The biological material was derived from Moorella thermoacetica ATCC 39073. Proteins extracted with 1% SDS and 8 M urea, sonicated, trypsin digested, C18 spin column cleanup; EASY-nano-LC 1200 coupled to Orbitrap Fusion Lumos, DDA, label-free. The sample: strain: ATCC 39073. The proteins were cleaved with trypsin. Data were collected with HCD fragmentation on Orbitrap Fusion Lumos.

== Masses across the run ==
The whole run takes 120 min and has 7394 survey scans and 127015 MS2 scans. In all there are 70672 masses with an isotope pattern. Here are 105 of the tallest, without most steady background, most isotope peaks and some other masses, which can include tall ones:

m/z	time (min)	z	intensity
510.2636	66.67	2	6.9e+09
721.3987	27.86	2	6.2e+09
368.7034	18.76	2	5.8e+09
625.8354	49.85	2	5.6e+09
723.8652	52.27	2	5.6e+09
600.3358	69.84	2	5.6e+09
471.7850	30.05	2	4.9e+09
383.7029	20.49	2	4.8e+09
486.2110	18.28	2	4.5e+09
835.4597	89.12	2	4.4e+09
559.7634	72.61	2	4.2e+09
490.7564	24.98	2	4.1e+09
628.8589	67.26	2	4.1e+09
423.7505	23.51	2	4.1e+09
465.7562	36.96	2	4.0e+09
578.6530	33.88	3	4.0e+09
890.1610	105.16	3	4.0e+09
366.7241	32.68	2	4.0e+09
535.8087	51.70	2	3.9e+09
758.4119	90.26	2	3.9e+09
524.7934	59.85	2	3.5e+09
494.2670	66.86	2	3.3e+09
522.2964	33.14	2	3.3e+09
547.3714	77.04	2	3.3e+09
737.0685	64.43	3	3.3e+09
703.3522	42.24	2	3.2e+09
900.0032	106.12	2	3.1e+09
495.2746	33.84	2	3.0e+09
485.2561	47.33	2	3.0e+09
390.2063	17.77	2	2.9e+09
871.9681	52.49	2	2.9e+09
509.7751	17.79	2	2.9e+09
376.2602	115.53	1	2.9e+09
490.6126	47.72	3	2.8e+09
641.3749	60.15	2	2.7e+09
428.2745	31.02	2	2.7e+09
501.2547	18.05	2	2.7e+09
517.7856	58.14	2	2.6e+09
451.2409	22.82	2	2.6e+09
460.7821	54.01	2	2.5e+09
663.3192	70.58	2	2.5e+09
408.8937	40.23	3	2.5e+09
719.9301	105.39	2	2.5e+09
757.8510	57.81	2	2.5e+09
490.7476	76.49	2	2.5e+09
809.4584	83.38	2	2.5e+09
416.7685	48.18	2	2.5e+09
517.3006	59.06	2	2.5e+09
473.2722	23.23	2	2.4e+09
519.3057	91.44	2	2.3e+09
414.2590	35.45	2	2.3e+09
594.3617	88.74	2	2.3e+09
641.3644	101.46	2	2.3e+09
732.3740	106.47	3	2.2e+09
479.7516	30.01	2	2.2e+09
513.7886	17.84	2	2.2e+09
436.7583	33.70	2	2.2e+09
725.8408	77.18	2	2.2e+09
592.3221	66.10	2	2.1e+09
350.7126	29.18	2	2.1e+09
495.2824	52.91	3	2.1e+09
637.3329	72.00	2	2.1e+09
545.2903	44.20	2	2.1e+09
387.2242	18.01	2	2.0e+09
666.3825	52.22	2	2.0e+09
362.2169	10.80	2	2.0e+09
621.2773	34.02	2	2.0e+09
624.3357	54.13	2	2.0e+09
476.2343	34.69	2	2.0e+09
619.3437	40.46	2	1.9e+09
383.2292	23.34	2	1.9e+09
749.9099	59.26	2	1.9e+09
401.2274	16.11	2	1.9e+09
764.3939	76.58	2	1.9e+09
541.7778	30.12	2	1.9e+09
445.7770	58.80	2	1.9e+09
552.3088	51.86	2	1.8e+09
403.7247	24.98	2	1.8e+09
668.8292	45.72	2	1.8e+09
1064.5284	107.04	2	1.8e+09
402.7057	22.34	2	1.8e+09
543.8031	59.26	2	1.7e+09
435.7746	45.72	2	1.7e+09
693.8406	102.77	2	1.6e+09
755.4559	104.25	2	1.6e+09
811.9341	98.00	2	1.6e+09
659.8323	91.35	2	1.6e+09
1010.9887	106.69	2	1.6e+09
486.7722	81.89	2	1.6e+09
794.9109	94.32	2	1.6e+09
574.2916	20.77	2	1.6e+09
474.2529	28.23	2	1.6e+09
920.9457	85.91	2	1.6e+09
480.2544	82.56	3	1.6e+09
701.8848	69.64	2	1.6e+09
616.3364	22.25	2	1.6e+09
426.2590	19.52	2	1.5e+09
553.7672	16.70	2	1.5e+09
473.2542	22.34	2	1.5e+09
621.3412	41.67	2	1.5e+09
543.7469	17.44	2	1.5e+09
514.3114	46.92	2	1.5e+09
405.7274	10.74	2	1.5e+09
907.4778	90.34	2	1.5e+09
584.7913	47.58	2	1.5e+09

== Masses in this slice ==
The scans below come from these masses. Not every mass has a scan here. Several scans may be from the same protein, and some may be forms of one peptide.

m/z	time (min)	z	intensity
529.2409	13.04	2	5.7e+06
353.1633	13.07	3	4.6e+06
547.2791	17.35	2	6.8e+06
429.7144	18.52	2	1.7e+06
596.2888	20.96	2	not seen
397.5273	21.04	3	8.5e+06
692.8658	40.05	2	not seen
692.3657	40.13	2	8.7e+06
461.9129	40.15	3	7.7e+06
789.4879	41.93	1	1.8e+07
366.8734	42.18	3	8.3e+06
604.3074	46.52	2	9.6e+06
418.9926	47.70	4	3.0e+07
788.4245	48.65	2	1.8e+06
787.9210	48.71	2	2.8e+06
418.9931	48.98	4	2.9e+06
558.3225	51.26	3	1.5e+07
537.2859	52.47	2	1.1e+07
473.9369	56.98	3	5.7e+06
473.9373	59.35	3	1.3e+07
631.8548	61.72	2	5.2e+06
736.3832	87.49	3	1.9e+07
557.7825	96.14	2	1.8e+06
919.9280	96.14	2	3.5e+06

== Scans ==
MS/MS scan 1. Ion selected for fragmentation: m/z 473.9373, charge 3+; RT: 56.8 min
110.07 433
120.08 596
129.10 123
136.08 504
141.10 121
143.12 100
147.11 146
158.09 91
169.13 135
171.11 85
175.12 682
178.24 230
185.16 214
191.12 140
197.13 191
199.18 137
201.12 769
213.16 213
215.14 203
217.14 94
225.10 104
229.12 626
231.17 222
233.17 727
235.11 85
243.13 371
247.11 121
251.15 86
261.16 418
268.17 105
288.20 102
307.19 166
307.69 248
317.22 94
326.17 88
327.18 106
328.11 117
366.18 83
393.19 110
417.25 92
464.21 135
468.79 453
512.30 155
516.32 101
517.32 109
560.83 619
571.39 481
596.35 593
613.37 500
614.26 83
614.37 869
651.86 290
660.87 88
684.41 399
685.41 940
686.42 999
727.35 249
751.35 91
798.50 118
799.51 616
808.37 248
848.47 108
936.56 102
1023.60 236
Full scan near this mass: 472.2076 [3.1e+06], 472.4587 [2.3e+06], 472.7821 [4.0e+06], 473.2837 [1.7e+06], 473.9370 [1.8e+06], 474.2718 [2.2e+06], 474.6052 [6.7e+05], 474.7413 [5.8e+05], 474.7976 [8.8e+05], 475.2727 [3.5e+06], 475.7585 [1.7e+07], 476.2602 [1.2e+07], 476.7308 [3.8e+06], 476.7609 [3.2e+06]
Potential peptides:
  VEAPSHLDGILLR (very strong, 99%)
Source protein: 2,5-dihydroxypyridine 5,6-dioxygenase (Moth_2293, Q2RG59)
Annotated peaks:
110.07,immonium H
143.12,internal-GI-CO
158.09,y(1)-NH3
171.11,internal-GI
175.12,y(1)
201.12,a(2)
225.10,internal-SH
229.12,b(2)
251.15,internal-HL
288.20,y(2)
366.18,internal-HLD
393.19,internal-APSH
468.79,y(8) 2+
512.30,y(9) 2+
560.83,y(10) 2+
571.39,y(5)
596.35,y(11) 2+
651.86,y(12)-H2O 2+
660.87,y(12) 2+
686.42,y(6)
799.51,y(7)
936.56,y(8)
1023.60,y(9)

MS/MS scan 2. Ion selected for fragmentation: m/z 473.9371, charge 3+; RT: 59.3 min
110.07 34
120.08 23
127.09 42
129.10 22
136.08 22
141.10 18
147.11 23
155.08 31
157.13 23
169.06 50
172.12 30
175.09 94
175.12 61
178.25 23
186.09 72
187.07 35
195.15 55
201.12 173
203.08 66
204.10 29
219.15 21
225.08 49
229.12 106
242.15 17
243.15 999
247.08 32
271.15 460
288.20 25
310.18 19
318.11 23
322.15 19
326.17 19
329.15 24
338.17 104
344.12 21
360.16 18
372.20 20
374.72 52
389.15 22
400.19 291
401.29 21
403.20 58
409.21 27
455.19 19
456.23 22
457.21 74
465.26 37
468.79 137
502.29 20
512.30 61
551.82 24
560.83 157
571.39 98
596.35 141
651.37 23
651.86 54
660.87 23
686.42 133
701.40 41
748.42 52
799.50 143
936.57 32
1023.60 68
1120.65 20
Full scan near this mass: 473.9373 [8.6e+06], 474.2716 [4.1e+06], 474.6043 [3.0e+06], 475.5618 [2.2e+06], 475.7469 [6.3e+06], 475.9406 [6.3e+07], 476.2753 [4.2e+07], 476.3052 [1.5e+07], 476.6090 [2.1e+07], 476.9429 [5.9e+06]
The same precursor as scan 1, but 3 min later. The peaks in common include scan 1's y(7), y(8), y(8) 2+, y(9), y(9) 2+, y(10) 2+, y(11) 2+ and y(12) 2+.
Potential peptides:
  VEAPSHLDGILLR (very strong, 99%)
Source protein: 2,5-dihydroxypyridine 5,6-dioxygenase (Moth_2293, Q2RG59)
Annotated peaks:
110.07,immonium H
175.12,y(1)
201.12,a(2)
229.12,b(2)
288.20,y(2)
322.15,internal-PSH
401.29,y(3)
468.79,y(8) 2+
512.30,y(9) 2+
551.82,y(10)-H2O 2+
560.83,y(10) 2+
571.39,y(5)
596.35,y(11) 2+
651.86,y(12)-H2O 2+
660.87,y(12) 2+
686.42,y(6)
799.50,y(7)
936.57,y(8)
1023.60,y(9)
1120.65,y(10)

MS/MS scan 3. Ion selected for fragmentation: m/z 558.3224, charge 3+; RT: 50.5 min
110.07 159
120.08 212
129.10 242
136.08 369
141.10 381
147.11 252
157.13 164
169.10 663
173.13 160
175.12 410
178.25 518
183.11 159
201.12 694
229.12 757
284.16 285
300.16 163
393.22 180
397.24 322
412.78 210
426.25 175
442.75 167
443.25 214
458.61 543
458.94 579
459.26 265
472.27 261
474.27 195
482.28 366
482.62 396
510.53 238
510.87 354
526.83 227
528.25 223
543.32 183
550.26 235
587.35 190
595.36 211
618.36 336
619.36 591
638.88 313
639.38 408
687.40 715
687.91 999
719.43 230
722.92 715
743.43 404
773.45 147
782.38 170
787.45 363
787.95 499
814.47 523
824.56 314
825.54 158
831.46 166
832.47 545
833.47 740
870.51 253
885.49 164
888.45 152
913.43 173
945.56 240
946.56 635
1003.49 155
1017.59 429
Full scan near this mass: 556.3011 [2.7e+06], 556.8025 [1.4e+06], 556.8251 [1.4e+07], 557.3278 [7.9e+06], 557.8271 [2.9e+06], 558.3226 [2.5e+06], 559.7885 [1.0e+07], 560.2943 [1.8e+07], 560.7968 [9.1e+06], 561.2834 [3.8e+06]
Compared with scan 1, the neutral mass is about 253.16 Da heavier. Shared peaks include that scan's b(2) and y(1). Shifted by that mass, divided by the ion's charge: scan 1's y(5) to 824.56 (y(7) here), y(8) 2+ to 595.36 (y(10) 2+ here), y(9) 2+ to 638.88 (y(11) 2+ here), y(10) 2+ to 687.40 (y(12) 2+ here), y(11) 2+ to 722.92 (y(13) 2+ here).
Potential peptides:
  VEAPSHLDGILLRPR (very strong, 99%)
Source protein: 2,5-dihydroxypyridine 5,6-dioxygenase (Moth_2293, Q2RG59)
Annotated peaks:
110.07,immonium H
175.12,y(1)
201.12,a(2)
229.12,b(2)
300.16,b(3)
412.78,y(7) 2+
458.61,y(12) 3+
458.94,y(12) 3+ isotope
482.28,y(13) 3+
482.62,y(13) 3+ isotope
526.83,y(9) 2+
550.26,internal-PSHLD
595.36,y(10) 2+
638.88,y(11) 2+
639.38,y(11) 2+ isotope
687.40,y(12) 2+
687.91,y(12) 2+ isotope
722.92,y(13) 2+
787.45,y(14) 2+
787.95,y(14) 2+ isotope
824.56,y(7)

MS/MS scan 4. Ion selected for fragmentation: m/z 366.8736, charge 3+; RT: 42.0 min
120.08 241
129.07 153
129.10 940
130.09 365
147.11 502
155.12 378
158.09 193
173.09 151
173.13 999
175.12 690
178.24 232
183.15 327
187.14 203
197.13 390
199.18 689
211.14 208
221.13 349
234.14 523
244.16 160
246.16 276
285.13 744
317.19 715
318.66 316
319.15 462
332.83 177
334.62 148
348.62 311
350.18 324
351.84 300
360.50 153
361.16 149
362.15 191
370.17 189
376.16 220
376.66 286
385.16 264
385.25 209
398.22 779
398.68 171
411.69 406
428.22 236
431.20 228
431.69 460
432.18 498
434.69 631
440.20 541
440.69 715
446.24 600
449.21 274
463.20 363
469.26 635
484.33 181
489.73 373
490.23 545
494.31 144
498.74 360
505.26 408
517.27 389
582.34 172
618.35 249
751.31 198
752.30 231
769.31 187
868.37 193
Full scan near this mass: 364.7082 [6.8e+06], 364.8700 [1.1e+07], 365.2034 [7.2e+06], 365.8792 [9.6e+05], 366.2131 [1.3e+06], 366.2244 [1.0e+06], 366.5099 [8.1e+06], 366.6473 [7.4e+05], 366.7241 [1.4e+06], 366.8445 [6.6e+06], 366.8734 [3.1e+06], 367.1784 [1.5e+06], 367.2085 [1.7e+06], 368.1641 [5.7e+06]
Potential peptides:
  FHLAIAEAAR (very strong, 99%)
Source protein: Transcriptional regulator, GntR family (Moth_2304, Q2RG48)
Annotated peaks:
120.08,immonium F
158.09,y(1)-NH3
175.12,y(1)
246.16,y(2)
285.13,b(2)
317.19,y(3)
398.22,b(3)
428.22,y(4)-H2O
446.24,y(4)
469.26,b(4)
517.27,y(5)
582.34,b(5)

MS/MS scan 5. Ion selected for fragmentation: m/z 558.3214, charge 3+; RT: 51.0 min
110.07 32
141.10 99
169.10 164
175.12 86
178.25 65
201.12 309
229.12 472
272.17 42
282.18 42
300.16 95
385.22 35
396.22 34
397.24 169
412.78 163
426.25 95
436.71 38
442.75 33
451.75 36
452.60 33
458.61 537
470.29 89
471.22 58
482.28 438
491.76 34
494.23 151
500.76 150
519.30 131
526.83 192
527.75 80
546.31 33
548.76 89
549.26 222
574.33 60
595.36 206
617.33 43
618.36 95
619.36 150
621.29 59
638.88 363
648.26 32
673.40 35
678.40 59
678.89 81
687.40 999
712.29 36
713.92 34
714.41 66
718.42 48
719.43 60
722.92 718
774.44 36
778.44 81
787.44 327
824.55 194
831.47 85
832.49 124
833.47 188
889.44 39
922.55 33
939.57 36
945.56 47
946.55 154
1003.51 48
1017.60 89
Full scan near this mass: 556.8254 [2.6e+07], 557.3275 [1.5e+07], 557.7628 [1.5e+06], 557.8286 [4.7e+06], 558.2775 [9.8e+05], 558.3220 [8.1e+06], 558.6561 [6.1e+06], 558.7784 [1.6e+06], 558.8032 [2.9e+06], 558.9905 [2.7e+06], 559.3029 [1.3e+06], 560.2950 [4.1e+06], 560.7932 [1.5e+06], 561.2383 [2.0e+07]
The same precursor as scan 3 and at about the same time. Recurring here: scan 3's y(9) 2+, y(10) 2+, y(11) 2+, y(12) 2+, y(12) 3+, y(13) 2+, y(13) 3+ and y(14) 2+.
Potential peptides:
  VEAPSHLDGILLRPR (very strong, 99%)
Source protein: 2,5-dihydroxypyridine 5,6-dioxygenase (Moth_2293, Q2RG59)
Annotated peaks:
110.07,immonium H
141.10,internal-AP-CO
169.10,internal-AP
175.12,y(1)
201.12,a(2)
229.12,b(2)
272.17,y(2)
300.16,b(3)
412.78,y(7) 2+
458.61,y(12) 3+
470.29,y(8) 2+
482.28,y(13) 3+
526.83,y(9) 2+
595.36,y(10) 2+
638.88,y(11) 2+
678.40,y(12)-H2O 2+
678.89,y(12)-NH3 2+
687.40,y(12) 2+
713.92,y(13)-H2O 2+
714.41,y(13)-NH3 2+
722.92,y(13) 2+
778.44,y(14)-H2O 2+
787.44,y(14) 2+
824.55,y(7)
922.55,y(8)-NH3
939.57,y(8)

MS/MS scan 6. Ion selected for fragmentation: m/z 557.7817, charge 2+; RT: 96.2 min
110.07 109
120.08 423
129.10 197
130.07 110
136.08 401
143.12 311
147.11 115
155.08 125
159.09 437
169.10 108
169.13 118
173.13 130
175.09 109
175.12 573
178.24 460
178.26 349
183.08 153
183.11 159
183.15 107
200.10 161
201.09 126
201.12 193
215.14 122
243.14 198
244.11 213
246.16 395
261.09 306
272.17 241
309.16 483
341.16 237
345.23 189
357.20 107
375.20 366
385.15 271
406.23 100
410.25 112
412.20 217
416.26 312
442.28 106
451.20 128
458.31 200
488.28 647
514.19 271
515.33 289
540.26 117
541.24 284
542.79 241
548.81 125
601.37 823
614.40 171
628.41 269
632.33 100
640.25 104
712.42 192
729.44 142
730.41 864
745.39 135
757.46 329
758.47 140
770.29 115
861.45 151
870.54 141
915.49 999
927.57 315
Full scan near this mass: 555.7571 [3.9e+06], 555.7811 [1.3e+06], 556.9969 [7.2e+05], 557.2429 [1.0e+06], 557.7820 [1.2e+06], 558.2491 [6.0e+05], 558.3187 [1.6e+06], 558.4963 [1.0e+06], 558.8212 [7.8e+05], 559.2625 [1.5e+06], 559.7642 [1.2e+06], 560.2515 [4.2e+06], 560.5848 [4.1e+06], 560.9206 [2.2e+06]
Potential peptides:
  (-17.03)-QAAMELLEAR (very strong, 99%)
Source protein: Transcriptional regulator, GntR family (Moth_2304, Q2RG48)
Annotated peaks:
155.08,a(2)
175.12,y(1)
183.08,b(2)
246.16,y(2)
375.20,y(3)
385.15,b(4)
488.28,y(4)
514.19,b(5)
601.37,y(5)
730.41,y(6)
861.45,y(7)

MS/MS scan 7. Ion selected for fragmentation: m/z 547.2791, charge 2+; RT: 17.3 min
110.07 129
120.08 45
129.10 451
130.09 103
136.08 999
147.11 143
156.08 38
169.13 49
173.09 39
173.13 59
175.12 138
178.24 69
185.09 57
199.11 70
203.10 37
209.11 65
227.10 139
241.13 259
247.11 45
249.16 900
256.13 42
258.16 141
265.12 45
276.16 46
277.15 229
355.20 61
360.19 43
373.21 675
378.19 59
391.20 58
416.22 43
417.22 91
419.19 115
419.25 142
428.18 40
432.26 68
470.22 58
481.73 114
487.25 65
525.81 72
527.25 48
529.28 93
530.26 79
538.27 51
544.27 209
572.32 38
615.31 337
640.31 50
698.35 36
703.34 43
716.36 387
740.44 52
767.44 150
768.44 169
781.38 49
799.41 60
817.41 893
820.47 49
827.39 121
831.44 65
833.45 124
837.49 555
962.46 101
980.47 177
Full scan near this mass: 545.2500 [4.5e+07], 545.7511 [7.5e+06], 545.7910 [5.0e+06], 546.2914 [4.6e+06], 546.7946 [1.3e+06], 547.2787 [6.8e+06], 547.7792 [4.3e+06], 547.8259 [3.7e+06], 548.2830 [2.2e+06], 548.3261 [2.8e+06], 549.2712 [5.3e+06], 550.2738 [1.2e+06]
Potential peptides:
  LYTTAGNPEK (very strong, 99%)
Source protein: Transcriptional regulator, GntR family (Moth_2304, Q2RG48)
Annotated peaks:
129.10,y(1)-H2O
130.09,y(1)-NH3
136.08,immonium Y
147.11,y(1)
173.09,internal-TA
185.09,internal-TT-H2O
199.11,internal-PE-CO
203.10,internal-TT
227.10,internal-PE
247.11,internal-YT-H2O
249.16,a(2)
265.12,internal-YT
276.16,y(2)
277.15,b(2)
355.20,y(3)-H2O
360.19,b(3)-H2O
373.21,y(3)
470.22,y(4)-NH3
481.73,y(9)-H2O 2+
487.25,y(4)
527.25,y(5)-NH3
538.27,precursor-H2O 2+
544.27,y(5)
615.31,y(6)
698.35,y(7)-H2O
703.34,b(7)-H2O
716.36,y(7)
817.41,y(8)
962.46,y(9)-H2O
980.47,y(9)

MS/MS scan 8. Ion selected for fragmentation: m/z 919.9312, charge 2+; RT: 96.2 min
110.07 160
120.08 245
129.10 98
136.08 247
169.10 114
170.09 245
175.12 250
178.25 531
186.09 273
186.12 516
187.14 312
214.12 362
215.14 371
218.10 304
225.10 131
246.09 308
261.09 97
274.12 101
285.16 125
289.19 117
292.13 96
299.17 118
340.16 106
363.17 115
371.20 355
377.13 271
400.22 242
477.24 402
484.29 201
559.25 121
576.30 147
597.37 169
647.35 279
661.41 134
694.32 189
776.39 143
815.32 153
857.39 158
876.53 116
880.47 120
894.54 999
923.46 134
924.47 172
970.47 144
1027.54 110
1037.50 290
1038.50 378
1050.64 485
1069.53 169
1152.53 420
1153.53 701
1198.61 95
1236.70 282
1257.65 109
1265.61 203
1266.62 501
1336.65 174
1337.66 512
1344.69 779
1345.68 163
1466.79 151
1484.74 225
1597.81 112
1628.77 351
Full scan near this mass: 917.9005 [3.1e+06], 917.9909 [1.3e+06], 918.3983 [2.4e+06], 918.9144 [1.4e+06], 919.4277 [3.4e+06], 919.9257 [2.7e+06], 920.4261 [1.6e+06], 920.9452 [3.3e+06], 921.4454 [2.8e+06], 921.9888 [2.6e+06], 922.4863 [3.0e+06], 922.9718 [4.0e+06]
Potential peptides: unidentified

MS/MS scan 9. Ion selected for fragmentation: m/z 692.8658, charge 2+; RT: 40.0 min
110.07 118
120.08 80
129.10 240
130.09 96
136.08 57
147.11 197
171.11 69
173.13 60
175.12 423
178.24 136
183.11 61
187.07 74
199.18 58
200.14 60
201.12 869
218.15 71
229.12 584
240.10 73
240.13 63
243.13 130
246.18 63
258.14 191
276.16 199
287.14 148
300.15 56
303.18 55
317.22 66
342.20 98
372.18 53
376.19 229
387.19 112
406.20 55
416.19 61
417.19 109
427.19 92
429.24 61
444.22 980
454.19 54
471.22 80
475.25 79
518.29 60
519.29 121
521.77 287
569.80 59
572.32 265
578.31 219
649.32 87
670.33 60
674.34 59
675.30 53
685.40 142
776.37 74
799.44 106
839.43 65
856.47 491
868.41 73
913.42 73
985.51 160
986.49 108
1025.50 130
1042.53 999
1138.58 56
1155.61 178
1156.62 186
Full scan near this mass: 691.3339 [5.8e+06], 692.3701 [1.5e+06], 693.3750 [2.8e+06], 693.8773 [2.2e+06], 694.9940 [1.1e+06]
Potential peptides:
  DLIGEGNLKPGDR with an M+1 precursor (very strong, 99%)
Source protein: Transcriptional regulator, GntR family (Moth_2304, Q2RG48)
Annotated peaks:
171.11,internal-IG
175.12,y(1)
187.07,internal-GE
201.12,a(2)
229.12,b(2)
300.15,internal-IGE
342.20,b(3)
427.19,y(4)-NH3
444.22,y(4)
519.29,b(10) 2+
521.77,y(10) 2+
569.80,y(11)-NH3 2+
572.32,y(5)
578.31,y(11) 2+
685.40,y(6)
799.44,y(7)
839.43,y(8)-NH3
856.47,y(8)
985.51,y(9)
1025.50,y(10)-NH3
1042.53,y(10)
1138.58,y(11)-NH3
1155.61,y(11)
1156.62,y(11) isotope

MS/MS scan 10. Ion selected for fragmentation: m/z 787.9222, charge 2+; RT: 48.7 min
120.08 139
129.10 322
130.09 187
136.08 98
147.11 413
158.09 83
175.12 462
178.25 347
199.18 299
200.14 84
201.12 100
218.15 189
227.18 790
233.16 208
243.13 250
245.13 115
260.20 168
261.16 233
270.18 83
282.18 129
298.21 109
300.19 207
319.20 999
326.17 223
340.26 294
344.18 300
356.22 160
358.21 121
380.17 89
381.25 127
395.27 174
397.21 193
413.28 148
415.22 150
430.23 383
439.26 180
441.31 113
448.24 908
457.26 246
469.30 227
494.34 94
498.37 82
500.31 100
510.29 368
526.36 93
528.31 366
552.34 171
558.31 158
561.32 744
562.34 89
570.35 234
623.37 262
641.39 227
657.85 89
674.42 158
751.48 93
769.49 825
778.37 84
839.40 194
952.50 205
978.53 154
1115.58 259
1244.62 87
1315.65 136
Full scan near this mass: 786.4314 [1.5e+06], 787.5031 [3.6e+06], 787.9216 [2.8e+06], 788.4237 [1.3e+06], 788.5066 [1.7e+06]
Potential peptides:
  LFAQHNQIYEAIK (very strong, 99%)
Source protein: Transcriptional regulator, GntR family (Moth_2304, Q2RG48)
Annotated peaks:
120.08,immonium F
129.10,y(1)-H2O
130.09,y(1)-NH3
136.08,immonium Y
147.11,y(1)
233.16,a(2)
260.20,y(2)
261.16,b(2)
558.31,y(9) 2+
657.85,y(11) 2+
839.40,b(7)
952.50,b(8)
978.53,y(8)
1115.58,b(9)
1244.62,b(10)
1315.65,b(11)

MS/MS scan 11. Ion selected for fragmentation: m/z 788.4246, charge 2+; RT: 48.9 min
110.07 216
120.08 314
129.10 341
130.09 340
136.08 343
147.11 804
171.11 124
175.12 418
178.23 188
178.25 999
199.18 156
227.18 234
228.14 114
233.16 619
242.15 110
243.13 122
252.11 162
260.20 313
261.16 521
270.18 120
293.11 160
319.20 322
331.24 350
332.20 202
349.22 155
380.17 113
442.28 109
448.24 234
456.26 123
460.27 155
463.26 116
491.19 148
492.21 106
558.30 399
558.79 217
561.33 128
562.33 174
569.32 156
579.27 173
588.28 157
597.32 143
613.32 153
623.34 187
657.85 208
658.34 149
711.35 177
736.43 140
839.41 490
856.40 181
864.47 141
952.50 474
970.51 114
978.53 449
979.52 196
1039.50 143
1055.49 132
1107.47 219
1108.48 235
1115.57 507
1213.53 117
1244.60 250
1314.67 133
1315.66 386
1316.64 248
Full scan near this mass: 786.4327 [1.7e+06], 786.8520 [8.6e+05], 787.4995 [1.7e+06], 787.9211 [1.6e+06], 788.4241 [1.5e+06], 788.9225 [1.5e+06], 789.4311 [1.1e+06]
Potential peptides:
  LFAQHNQIYEAIK with an M+1 precursor (very strong, 99%)
Source protein: Transcriptional regulator, GntR family (Moth_2304, Q2RG48)
Annotated peaks:
110.07,immonium H
120.08,immonium F
129.10,y(1)-H2O
130.09,y(1)-NH3
136.08,immonium Y
147.11,y(1)
233.16,a(2)
242.15,internal-QI
252.11,internal-HN
260.20,y(2)
261.16,b(2)
293.11,internal-YE
331.24,y(3)
332.20,b(3)
380.17,internal-QHN
460.27,y(4)
558.30,y(9) 2+
569.32,a(5)
597.32,b(5)
613.32,y(10)-H2O 2+
623.34,y(5)
657.85,y(11) 2+
711.35,b(6)
736.43,y(6)
839.41,b(7)
864.47,y(7)
952.50,b(8)
978.53,y(8)
1115.57,b(9)
1244.60,b(10)
1314.67,y(11)
1315.66,b(11)

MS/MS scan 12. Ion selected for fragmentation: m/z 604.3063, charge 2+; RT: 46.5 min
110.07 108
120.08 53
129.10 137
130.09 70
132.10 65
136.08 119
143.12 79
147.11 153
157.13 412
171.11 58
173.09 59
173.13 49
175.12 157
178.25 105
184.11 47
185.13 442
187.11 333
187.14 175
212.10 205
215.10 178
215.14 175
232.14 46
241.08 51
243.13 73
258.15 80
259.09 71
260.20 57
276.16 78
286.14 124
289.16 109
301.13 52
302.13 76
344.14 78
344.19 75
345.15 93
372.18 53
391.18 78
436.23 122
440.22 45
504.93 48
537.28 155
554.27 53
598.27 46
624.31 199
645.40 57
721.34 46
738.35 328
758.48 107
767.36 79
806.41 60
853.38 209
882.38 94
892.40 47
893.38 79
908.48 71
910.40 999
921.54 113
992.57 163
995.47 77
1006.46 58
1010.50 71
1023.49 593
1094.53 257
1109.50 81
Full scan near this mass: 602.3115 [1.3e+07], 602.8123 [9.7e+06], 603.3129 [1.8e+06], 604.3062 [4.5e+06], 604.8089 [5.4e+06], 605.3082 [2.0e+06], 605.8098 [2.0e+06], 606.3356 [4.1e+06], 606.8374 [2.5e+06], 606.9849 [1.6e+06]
Potential peptides:
  IALGDNSTFGGR (very strong, 99%)
Source protein: 2,5-dihydroxypyridine 5,6-dioxygenase (Moth_2293, Q2RG59)
Annotated peaks:
120.08,immonium F
143.12,internal-LG-CO
157.13,a(2)
171.11,internal-LG
175.12,y(1)
185.13,b(2)
232.14,y(2)
286.14,internal-LGD
289.16,y(3)
436.23,y(4)
537.28,y(5)
624.31,y(6)
738.35,y(7)
853.38,y(8)
893.38,y(9)-NH3
910.40,y(9)
1006.46,y(10)-NH3
1023.49,y(10)
1094.53,y(11)

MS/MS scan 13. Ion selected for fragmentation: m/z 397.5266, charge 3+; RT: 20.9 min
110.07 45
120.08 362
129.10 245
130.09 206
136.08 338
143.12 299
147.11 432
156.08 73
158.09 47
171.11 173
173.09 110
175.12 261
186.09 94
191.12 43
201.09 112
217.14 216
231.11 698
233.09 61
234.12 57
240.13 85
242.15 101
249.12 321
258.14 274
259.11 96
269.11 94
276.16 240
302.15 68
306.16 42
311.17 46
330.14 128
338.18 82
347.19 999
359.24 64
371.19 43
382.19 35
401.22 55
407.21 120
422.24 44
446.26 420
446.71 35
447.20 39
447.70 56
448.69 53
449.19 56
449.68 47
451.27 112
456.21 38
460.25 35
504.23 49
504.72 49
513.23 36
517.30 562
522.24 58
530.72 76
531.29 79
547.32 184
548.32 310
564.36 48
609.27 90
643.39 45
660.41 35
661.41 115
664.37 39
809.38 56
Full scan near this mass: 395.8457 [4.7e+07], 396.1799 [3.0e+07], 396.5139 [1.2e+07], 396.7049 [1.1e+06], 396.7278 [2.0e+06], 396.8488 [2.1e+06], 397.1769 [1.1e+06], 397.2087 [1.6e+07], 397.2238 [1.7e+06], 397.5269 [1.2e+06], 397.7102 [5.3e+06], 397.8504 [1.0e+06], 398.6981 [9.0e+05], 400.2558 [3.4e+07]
Potential peptides:
  LMHTVSDTMR (strong, 90%)
Source protein: Transcriptional regulator, GntR family (Moth_2304, Q2RG48)
Annotated peaks:
110.07,immonium H
158.09,y(1)-NH3
175.12,y(1)
217.14,a(2)
306.16,y(2)
382.19,b(3)
407.21,y(3)
504.23,y(4)-H2O
522.24,y(4)
609.27,y(5)
809.38,y(7)

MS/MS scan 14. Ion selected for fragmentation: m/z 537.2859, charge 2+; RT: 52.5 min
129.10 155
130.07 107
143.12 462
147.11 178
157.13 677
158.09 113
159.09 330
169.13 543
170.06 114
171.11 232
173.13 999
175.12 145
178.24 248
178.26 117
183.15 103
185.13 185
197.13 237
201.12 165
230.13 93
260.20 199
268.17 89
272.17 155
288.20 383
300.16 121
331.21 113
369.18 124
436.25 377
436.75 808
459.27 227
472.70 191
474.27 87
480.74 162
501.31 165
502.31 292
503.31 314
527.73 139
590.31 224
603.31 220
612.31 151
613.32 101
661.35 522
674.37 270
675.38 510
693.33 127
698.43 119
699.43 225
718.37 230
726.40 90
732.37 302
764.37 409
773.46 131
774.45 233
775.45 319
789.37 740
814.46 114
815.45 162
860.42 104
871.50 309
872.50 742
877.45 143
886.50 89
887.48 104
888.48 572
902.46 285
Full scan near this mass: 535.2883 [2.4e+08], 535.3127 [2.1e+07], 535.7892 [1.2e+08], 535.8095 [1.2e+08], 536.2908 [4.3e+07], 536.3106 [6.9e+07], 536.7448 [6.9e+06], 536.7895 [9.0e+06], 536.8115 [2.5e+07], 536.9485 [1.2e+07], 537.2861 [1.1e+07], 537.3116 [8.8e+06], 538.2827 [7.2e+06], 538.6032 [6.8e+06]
Potential peptides:
  GILGEEADLR with an M+1 precursor (very strong, 99%)
Source protein: Transcriptional regulator, GntR family (Moth_2304, Q2RG48)
Annotated peaks:
143.12,a(2)
158.09,y(1)-NH3
171.11,b(2)
175.12,y(1)
288.20,y(2)
474.27,y(4)
603.31,y(5)
789.37,y(7)
902.46,y(8)

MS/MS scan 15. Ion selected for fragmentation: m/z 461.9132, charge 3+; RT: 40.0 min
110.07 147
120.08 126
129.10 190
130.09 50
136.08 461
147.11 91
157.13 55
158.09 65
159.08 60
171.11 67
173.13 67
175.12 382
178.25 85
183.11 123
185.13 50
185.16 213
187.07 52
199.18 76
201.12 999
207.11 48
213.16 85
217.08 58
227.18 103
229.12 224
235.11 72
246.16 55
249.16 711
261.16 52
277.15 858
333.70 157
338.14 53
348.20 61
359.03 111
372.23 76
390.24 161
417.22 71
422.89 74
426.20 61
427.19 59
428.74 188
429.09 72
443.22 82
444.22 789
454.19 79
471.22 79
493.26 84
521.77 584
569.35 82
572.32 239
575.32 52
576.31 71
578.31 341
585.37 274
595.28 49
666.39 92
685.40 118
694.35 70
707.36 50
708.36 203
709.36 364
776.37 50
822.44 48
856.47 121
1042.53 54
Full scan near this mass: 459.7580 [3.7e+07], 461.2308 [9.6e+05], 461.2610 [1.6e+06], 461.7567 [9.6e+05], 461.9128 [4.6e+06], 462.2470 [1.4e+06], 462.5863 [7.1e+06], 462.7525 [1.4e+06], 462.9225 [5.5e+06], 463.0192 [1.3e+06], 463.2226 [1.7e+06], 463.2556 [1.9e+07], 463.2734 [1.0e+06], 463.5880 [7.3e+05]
Potential peptides:
  DLIGEGNLKPGDR (very strong, 99%)
Source protein: Transcriptional regulator, GntR family (Moth_2304, Q2RG48)
Annotated peaks:
158.09,y(1)-NH3
175.12,y(1)
201.12,a(2)
229.12,b(2)
427.19,y(4)-NH3
428.74,y(8) 2+
444.22,y(4)
493.26,y(9) 2+
521.77,y(10) 2+
572.32,y(5)
578.31,y(11) 2+
685.40,y(6)
856.47,y(8)
1042.53,y(10)

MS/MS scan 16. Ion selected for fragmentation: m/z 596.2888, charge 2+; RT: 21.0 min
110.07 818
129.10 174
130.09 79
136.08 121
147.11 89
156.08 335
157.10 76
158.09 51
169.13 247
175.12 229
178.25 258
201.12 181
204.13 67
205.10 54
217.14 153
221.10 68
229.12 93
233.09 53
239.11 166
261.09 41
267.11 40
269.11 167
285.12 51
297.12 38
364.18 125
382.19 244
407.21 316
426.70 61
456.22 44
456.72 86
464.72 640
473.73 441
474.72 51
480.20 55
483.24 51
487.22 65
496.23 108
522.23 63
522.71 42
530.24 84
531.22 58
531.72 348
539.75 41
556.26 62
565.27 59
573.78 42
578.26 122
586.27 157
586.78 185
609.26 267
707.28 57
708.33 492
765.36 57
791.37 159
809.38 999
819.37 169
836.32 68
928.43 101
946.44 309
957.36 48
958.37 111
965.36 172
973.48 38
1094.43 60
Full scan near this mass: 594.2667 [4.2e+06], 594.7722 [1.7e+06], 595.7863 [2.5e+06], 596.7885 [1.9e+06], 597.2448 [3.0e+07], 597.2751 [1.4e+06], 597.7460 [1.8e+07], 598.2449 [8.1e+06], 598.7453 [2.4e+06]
Potential peptides:
  LMHTVSDTMR with an M+1 precursor (very strong, 99%)
Source protein: Transcriptional regulator, GntR family (Moth_2304, Q2RG48)
Annotated peaks:
110.07,immonium H
158.09,y(1)-NH3
175.12,y(1)
201.12,internal-TV
205.10,internal-TM-CO
217.14,a(2)
221.10,internal-HT-H2O
233.09,internal-TM
239.11,internal-HT
269.11,internal-MH
364.18,b(3)-H2O
382.19,b(3)
407.21,y(3)
464.72,y(8)-H2O 2+
473.73,y(8) 2+
483.24,b(4)
522.23,y(4)
530.24,y(9)-H2O 2+
586.78,precursor-H2O 2+
609.26,y(5)
708.33,y(6)
791.37,y(7)-H2O
809.38,y(7)
928.43,y(8)-H2O
946.44,y(8)

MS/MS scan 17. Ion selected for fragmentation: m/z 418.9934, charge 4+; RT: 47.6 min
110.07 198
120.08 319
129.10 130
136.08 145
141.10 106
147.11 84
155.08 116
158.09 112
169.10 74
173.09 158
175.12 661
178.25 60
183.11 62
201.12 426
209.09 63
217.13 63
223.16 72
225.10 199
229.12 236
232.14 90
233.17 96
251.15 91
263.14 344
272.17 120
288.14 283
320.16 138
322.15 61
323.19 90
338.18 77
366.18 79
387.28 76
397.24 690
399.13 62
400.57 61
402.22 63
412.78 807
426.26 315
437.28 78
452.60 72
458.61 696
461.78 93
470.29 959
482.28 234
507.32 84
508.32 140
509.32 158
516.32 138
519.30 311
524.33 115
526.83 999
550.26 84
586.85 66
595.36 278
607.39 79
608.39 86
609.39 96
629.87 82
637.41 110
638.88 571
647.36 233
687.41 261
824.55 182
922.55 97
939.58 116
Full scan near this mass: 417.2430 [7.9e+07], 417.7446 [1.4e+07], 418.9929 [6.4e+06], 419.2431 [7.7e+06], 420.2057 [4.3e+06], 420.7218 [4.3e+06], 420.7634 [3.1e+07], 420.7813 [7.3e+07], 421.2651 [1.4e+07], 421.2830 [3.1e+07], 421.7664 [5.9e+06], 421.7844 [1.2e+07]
The same neutral mass as scan 3, at another charge, but 3 min earlier. Shared peaks include scan 3's y(7), y(7) 2+, y(9) 2+, y(10) 2+, y(11) 2+, y(12) 2+, y(12) 3+ and y(13) 3+.
Potential peptides:
  VEAPSHLDGILLRPR (very strong, 99%)
Source protein: 2,5-dihydroxypyridine 5,6-dioxygenase (Moth_2293, Q2RG59)
Annotated peaks:
110.07,immonium H
141.10,internal-AP-CO
158.09,y(1)-NH3
169.10,internal-AP
175.12,y(1)
201.12,a(2)
223.16,internal-HL-CO
225.10,internal-SH
229.12,b(2)
251.15,internal-HL
272.17,y(2)
322.15,internal-PSH
338.18,internal-SHL
366.18,internal-HLD
397.24,y(10) 3+
412.78,y(7) 2+
426.26,y(11) 3+
458.61,y(12) 3+
461.78,y(8)-NH3 2+
470.29,y(8) 2+
482.28,y(13) 3+
524.33,y(4)-NH3
526.83,y(9) 2+
550.26,internal-PSHLD
586.85,y(10)-NH3 2+
595.36,y(10) 2+
629.87,y(11)-H2O 2+
637.41,y(5)-NH3
638.88,y(11) 2+
687.41,y(12) 2+
824.55,y(7)
922.55,y(8)-NH3
939.58,y(8)

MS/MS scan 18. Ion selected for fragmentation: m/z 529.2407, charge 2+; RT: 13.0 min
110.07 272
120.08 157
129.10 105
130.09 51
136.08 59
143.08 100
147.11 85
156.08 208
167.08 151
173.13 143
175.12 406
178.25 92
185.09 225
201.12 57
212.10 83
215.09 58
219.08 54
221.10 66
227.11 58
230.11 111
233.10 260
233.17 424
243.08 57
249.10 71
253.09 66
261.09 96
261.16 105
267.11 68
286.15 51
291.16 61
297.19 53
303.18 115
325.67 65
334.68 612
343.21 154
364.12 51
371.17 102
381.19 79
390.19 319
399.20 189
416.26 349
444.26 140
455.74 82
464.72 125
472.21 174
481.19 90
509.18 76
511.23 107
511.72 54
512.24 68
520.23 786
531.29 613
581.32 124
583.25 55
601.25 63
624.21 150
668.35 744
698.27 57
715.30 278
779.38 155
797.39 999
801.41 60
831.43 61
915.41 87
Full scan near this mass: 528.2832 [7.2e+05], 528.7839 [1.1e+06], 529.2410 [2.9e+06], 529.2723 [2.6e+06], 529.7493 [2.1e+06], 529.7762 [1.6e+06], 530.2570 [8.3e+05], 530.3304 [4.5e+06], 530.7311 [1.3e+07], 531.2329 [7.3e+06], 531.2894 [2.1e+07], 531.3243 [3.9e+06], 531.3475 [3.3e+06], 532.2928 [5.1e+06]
Potential peptides:
  EMEHDLQR (very strong, 99%)
Source protein: Transcriptional regulator, GntR family (Moth_2304, Q2RG48)
Annotated peaks:
110.07,immonium H
175.12,y(1)
233.10,a(2)
243.08,b(2)-H2O
249.10,internal-EH-H2O
253.09,internal-HD
261.09,b(2)
267.11,internal-EH
286.15,y(2)-NH3
303.18,y(2)
325.67,y(5)-H2O 2+
334.68,y(5) 2+
390.19,y(6)-H2O 2+
399.20,y(6) 2+
416.26,y(3)
464.72,y(7) 2+
509.18,b(4)-H2O
520.23,precursor-H2O 2+
531.29,y(4)
624.21,b(5)-H2O
668.35,y(5)
779.38,y(6)-H2O
797.39,y(6)

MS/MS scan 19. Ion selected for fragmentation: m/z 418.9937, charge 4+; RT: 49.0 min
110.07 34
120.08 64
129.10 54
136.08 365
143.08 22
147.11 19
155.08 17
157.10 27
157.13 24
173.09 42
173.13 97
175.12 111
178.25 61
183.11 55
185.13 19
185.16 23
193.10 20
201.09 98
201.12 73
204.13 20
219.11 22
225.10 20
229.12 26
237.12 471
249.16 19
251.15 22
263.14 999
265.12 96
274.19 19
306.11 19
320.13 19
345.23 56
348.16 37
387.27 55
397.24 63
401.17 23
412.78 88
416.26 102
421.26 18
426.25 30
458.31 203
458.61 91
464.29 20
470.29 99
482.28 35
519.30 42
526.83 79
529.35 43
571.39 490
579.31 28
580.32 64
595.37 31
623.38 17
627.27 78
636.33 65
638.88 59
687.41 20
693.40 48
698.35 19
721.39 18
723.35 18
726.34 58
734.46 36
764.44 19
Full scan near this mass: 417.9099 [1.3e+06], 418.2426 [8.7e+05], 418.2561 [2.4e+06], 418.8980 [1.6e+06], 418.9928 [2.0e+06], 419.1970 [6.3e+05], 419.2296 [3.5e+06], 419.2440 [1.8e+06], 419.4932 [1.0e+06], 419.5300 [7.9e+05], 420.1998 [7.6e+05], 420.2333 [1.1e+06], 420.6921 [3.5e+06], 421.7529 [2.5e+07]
The same neutral mass as scan 3, at another charge, but 2 min earlier. Recurring here: scan 3's y(1), y(7) 2+, y(9) 2+, y(10) 2+, y(11) 2+, y(12) 2+, y(12) 3+ and y(13) 3+.
Potential peptides:
  VEAPSHLDGILLRPR (very strong, 99%)
Source protein: 2,5-dihydroxypyridine 5,6-dioxygenase (Moth_2293, Q2RG59)
Annotated peaks:
110.07,immonium H
175.12,y(1)
201.12,a(2)
229.12,b(2)
397.24,y(10) 3+
412.78,y(7) 2+
426.25,y(11) 3+
458.61,y(12) 3+
470.29,y(8) 2+
482.28,y(13) 3+
526.83,y(9) 2+
595.37,y(10) 2+
638.88,y(11) 2+
687.41,y(12) 2+
Probable second peptide in the scan: TYLALVR (2+), giving b(2) 265.12, y(2) 274.19, y(3) 387.27, y(4) 458.31, y(5) 571.39, y(6) 734.46

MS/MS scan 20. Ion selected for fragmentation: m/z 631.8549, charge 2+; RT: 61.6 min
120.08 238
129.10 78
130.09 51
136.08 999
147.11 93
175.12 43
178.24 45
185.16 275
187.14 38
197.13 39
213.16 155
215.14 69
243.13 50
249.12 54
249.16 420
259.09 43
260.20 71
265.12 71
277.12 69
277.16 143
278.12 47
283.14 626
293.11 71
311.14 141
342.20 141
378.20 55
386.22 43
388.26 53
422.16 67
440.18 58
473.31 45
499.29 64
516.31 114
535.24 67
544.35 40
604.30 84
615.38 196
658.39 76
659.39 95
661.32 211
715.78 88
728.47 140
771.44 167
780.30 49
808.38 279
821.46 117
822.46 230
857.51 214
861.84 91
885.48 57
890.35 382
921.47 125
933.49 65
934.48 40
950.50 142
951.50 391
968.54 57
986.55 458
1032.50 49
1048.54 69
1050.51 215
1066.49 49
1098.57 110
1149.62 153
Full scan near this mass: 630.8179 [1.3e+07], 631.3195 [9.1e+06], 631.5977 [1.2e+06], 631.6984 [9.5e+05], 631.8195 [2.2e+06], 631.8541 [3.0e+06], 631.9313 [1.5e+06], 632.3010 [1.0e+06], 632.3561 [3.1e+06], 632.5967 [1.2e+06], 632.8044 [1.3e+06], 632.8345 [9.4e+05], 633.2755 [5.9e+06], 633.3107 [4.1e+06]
Potential peptides:
  IYEEIVQQIK (very strong, 99%)
Source protein: Transcriptional regulator, GntR family (Moth_2304, Q2RG48)
Annotated peaks:
129.10,y(1)-H2O
130.09,y(1)-NH3
136.08,immonium Y
147.11,y(1)
249.16,a(2)
260.20,y(2)
277.16,b(2)
388.26,y(3)
422.16,internal-YEE
499.29,y(4)-NH3
516.31,y(4)
535.24,b(4)
615.38,y(5)
728.47,y(6)
857.51,y(7)
968.54,y(8)-H2O
986.55,y(8)
1149.62,y(9)
Probable second peptide in the scan: VIEIFGPESSGK (2+), giving b(2) 213.16, b(3) 342.20, y(4) 378.20, y(6) 604.30, y(7) 661.32, y(8) 808.38, y(9) 921.47, y(10) 1050.51

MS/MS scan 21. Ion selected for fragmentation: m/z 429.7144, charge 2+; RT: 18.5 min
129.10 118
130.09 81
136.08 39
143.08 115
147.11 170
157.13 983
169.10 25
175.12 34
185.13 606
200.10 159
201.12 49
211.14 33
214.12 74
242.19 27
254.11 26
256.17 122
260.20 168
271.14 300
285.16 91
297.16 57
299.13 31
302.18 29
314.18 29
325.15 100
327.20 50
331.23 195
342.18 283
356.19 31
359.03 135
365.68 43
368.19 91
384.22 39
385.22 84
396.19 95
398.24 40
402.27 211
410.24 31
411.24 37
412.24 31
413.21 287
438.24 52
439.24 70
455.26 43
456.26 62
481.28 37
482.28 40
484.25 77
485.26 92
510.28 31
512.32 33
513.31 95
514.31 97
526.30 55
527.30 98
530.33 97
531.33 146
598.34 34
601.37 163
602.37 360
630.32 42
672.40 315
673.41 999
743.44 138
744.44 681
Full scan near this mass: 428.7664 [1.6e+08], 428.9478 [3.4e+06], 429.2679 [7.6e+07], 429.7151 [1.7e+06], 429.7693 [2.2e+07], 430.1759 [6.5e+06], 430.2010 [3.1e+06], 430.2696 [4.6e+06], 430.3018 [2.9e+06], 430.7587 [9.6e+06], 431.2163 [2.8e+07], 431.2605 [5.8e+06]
Potential peptides:
  AGPEDLEK (strong, 85%)
  AGPEDELK (very weak, 5%)
Source protein: Transcriptional regulator, GntR family (Moth_2304, Q2RG48)
Annotated peaks for the first candidate:
129.10,y(1)-H2O
130.09,y(1)-NH3
147.11,y(1)
365.68,y(6) 2+
Probable second peptide in the scan: LAAAQAALK (2+), giving b(2) 185.13, b(3) 256.17, y(2) 260.20, b(4) 327.20, y(3) 331.23, y(4) 402.27, b(5) 455.26, b(6) 526.30, y(5) 530.33, y(6) 601.37, y(7) 672.40, y(8) 743.44

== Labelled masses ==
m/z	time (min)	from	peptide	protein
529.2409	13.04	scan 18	EMEHDLQR	Transcriptional regulator, GntR family (Q2RG48)
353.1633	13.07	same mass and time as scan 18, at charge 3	EMEHDLQR	Transcriptional regulator, GntR family (Q2RG48)
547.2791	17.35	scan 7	LYTTAGNPEK	Transcriptional regulator, GntR family (Q2RG48)
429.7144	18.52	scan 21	AGPEDLEK	Transcriptional regulator, GntR family (Q2RG48)
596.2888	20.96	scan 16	LMHTVSDTMR with an M+1 precursor	Transcriptional regulator, GntR family (Q2RG48)
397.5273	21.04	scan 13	LMHTVSDTMR	Transcriptional regulator, GntR family (Q2RG48)
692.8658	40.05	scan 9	DLIGEGNLKPGDR with an M+1 precursor	Transcriptional regulator, GntR family (Q2RG48)
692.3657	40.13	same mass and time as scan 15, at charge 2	DLIGEGNLKPGDR	Transcriptional regulator, GntR family (Q2RG48)
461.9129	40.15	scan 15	DLIGEGNLKPGDR	Transcriptional regulator, GntR family (Q2RG48)
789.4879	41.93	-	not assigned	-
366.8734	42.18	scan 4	FHLAIAEAAR	Transcriptional regulator, GntR family (Q2RG48)
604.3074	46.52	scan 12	IALGDNSTFGGR	2,5-dihydroxypyridine 5,6-dioxygenase (Q2RG59)
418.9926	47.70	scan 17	VEAPSHLDGILLRPR	2,5-dihydroxypyridine 5,6-dioxygenase (Q2RG59)
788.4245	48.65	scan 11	LFAQHNQIYEAIK with an M+1 precursor	Transcriptional regulator, GntR family (Q2RG48)
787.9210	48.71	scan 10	LFAQHNQIYEAIK	Transcriptional regulator, GntR family (Q2RG48)
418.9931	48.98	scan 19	VEAPSHLDGILLRPR	2,5-dihydroxypyridine 5,6-dioxygenase (Q2RG59)
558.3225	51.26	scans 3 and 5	VEAPSHLDGILLRPR	2,5-dihydroxypyridine 5,6-dioxygenase (Q2RG59)
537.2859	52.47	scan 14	GILGEEADLR with an M+1 precursor	Transcriptional regulator, GntR family (Q2RG48)
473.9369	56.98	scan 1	VEAPSHLDGILLR	2,5-dihydroxypyridine 5,6-dioxygenase (Q2RG59)
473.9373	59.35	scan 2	VEAPSHLDGILLR	2,5-dihydroxypyridine 5,6-dioxygenase (Q2RG59)
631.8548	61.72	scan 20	IYEEIVQQIK	Transcriptional regulator, GntR family (Q2RG48)
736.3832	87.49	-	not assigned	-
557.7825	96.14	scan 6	(-17.03)-QAAMELLEAR	Transcriptional regulator, GntR family (Q2RG48)
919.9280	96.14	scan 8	not assigned	-

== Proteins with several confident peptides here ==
- Scans 1, 2, 3, 5, 12, 17 and 19: 3 peptides of 2,5-dihydroxypyridine 5,6-dioxygenase (Moth_2293, Q2RG59). These scans cover residues 274-300 of its 309 residues.
- Scans 4, 6, 7, 9, 10, 11, 13, 14, 15, 16, 18, 20 and 21: 10 peptides of Transcriptional regulator, GntR family (Moth_2304, Q2RG48). These scans cover residues 11-33, 95-104, 119-126, 133-160, 167-176 and 186-208 of its 233 residues.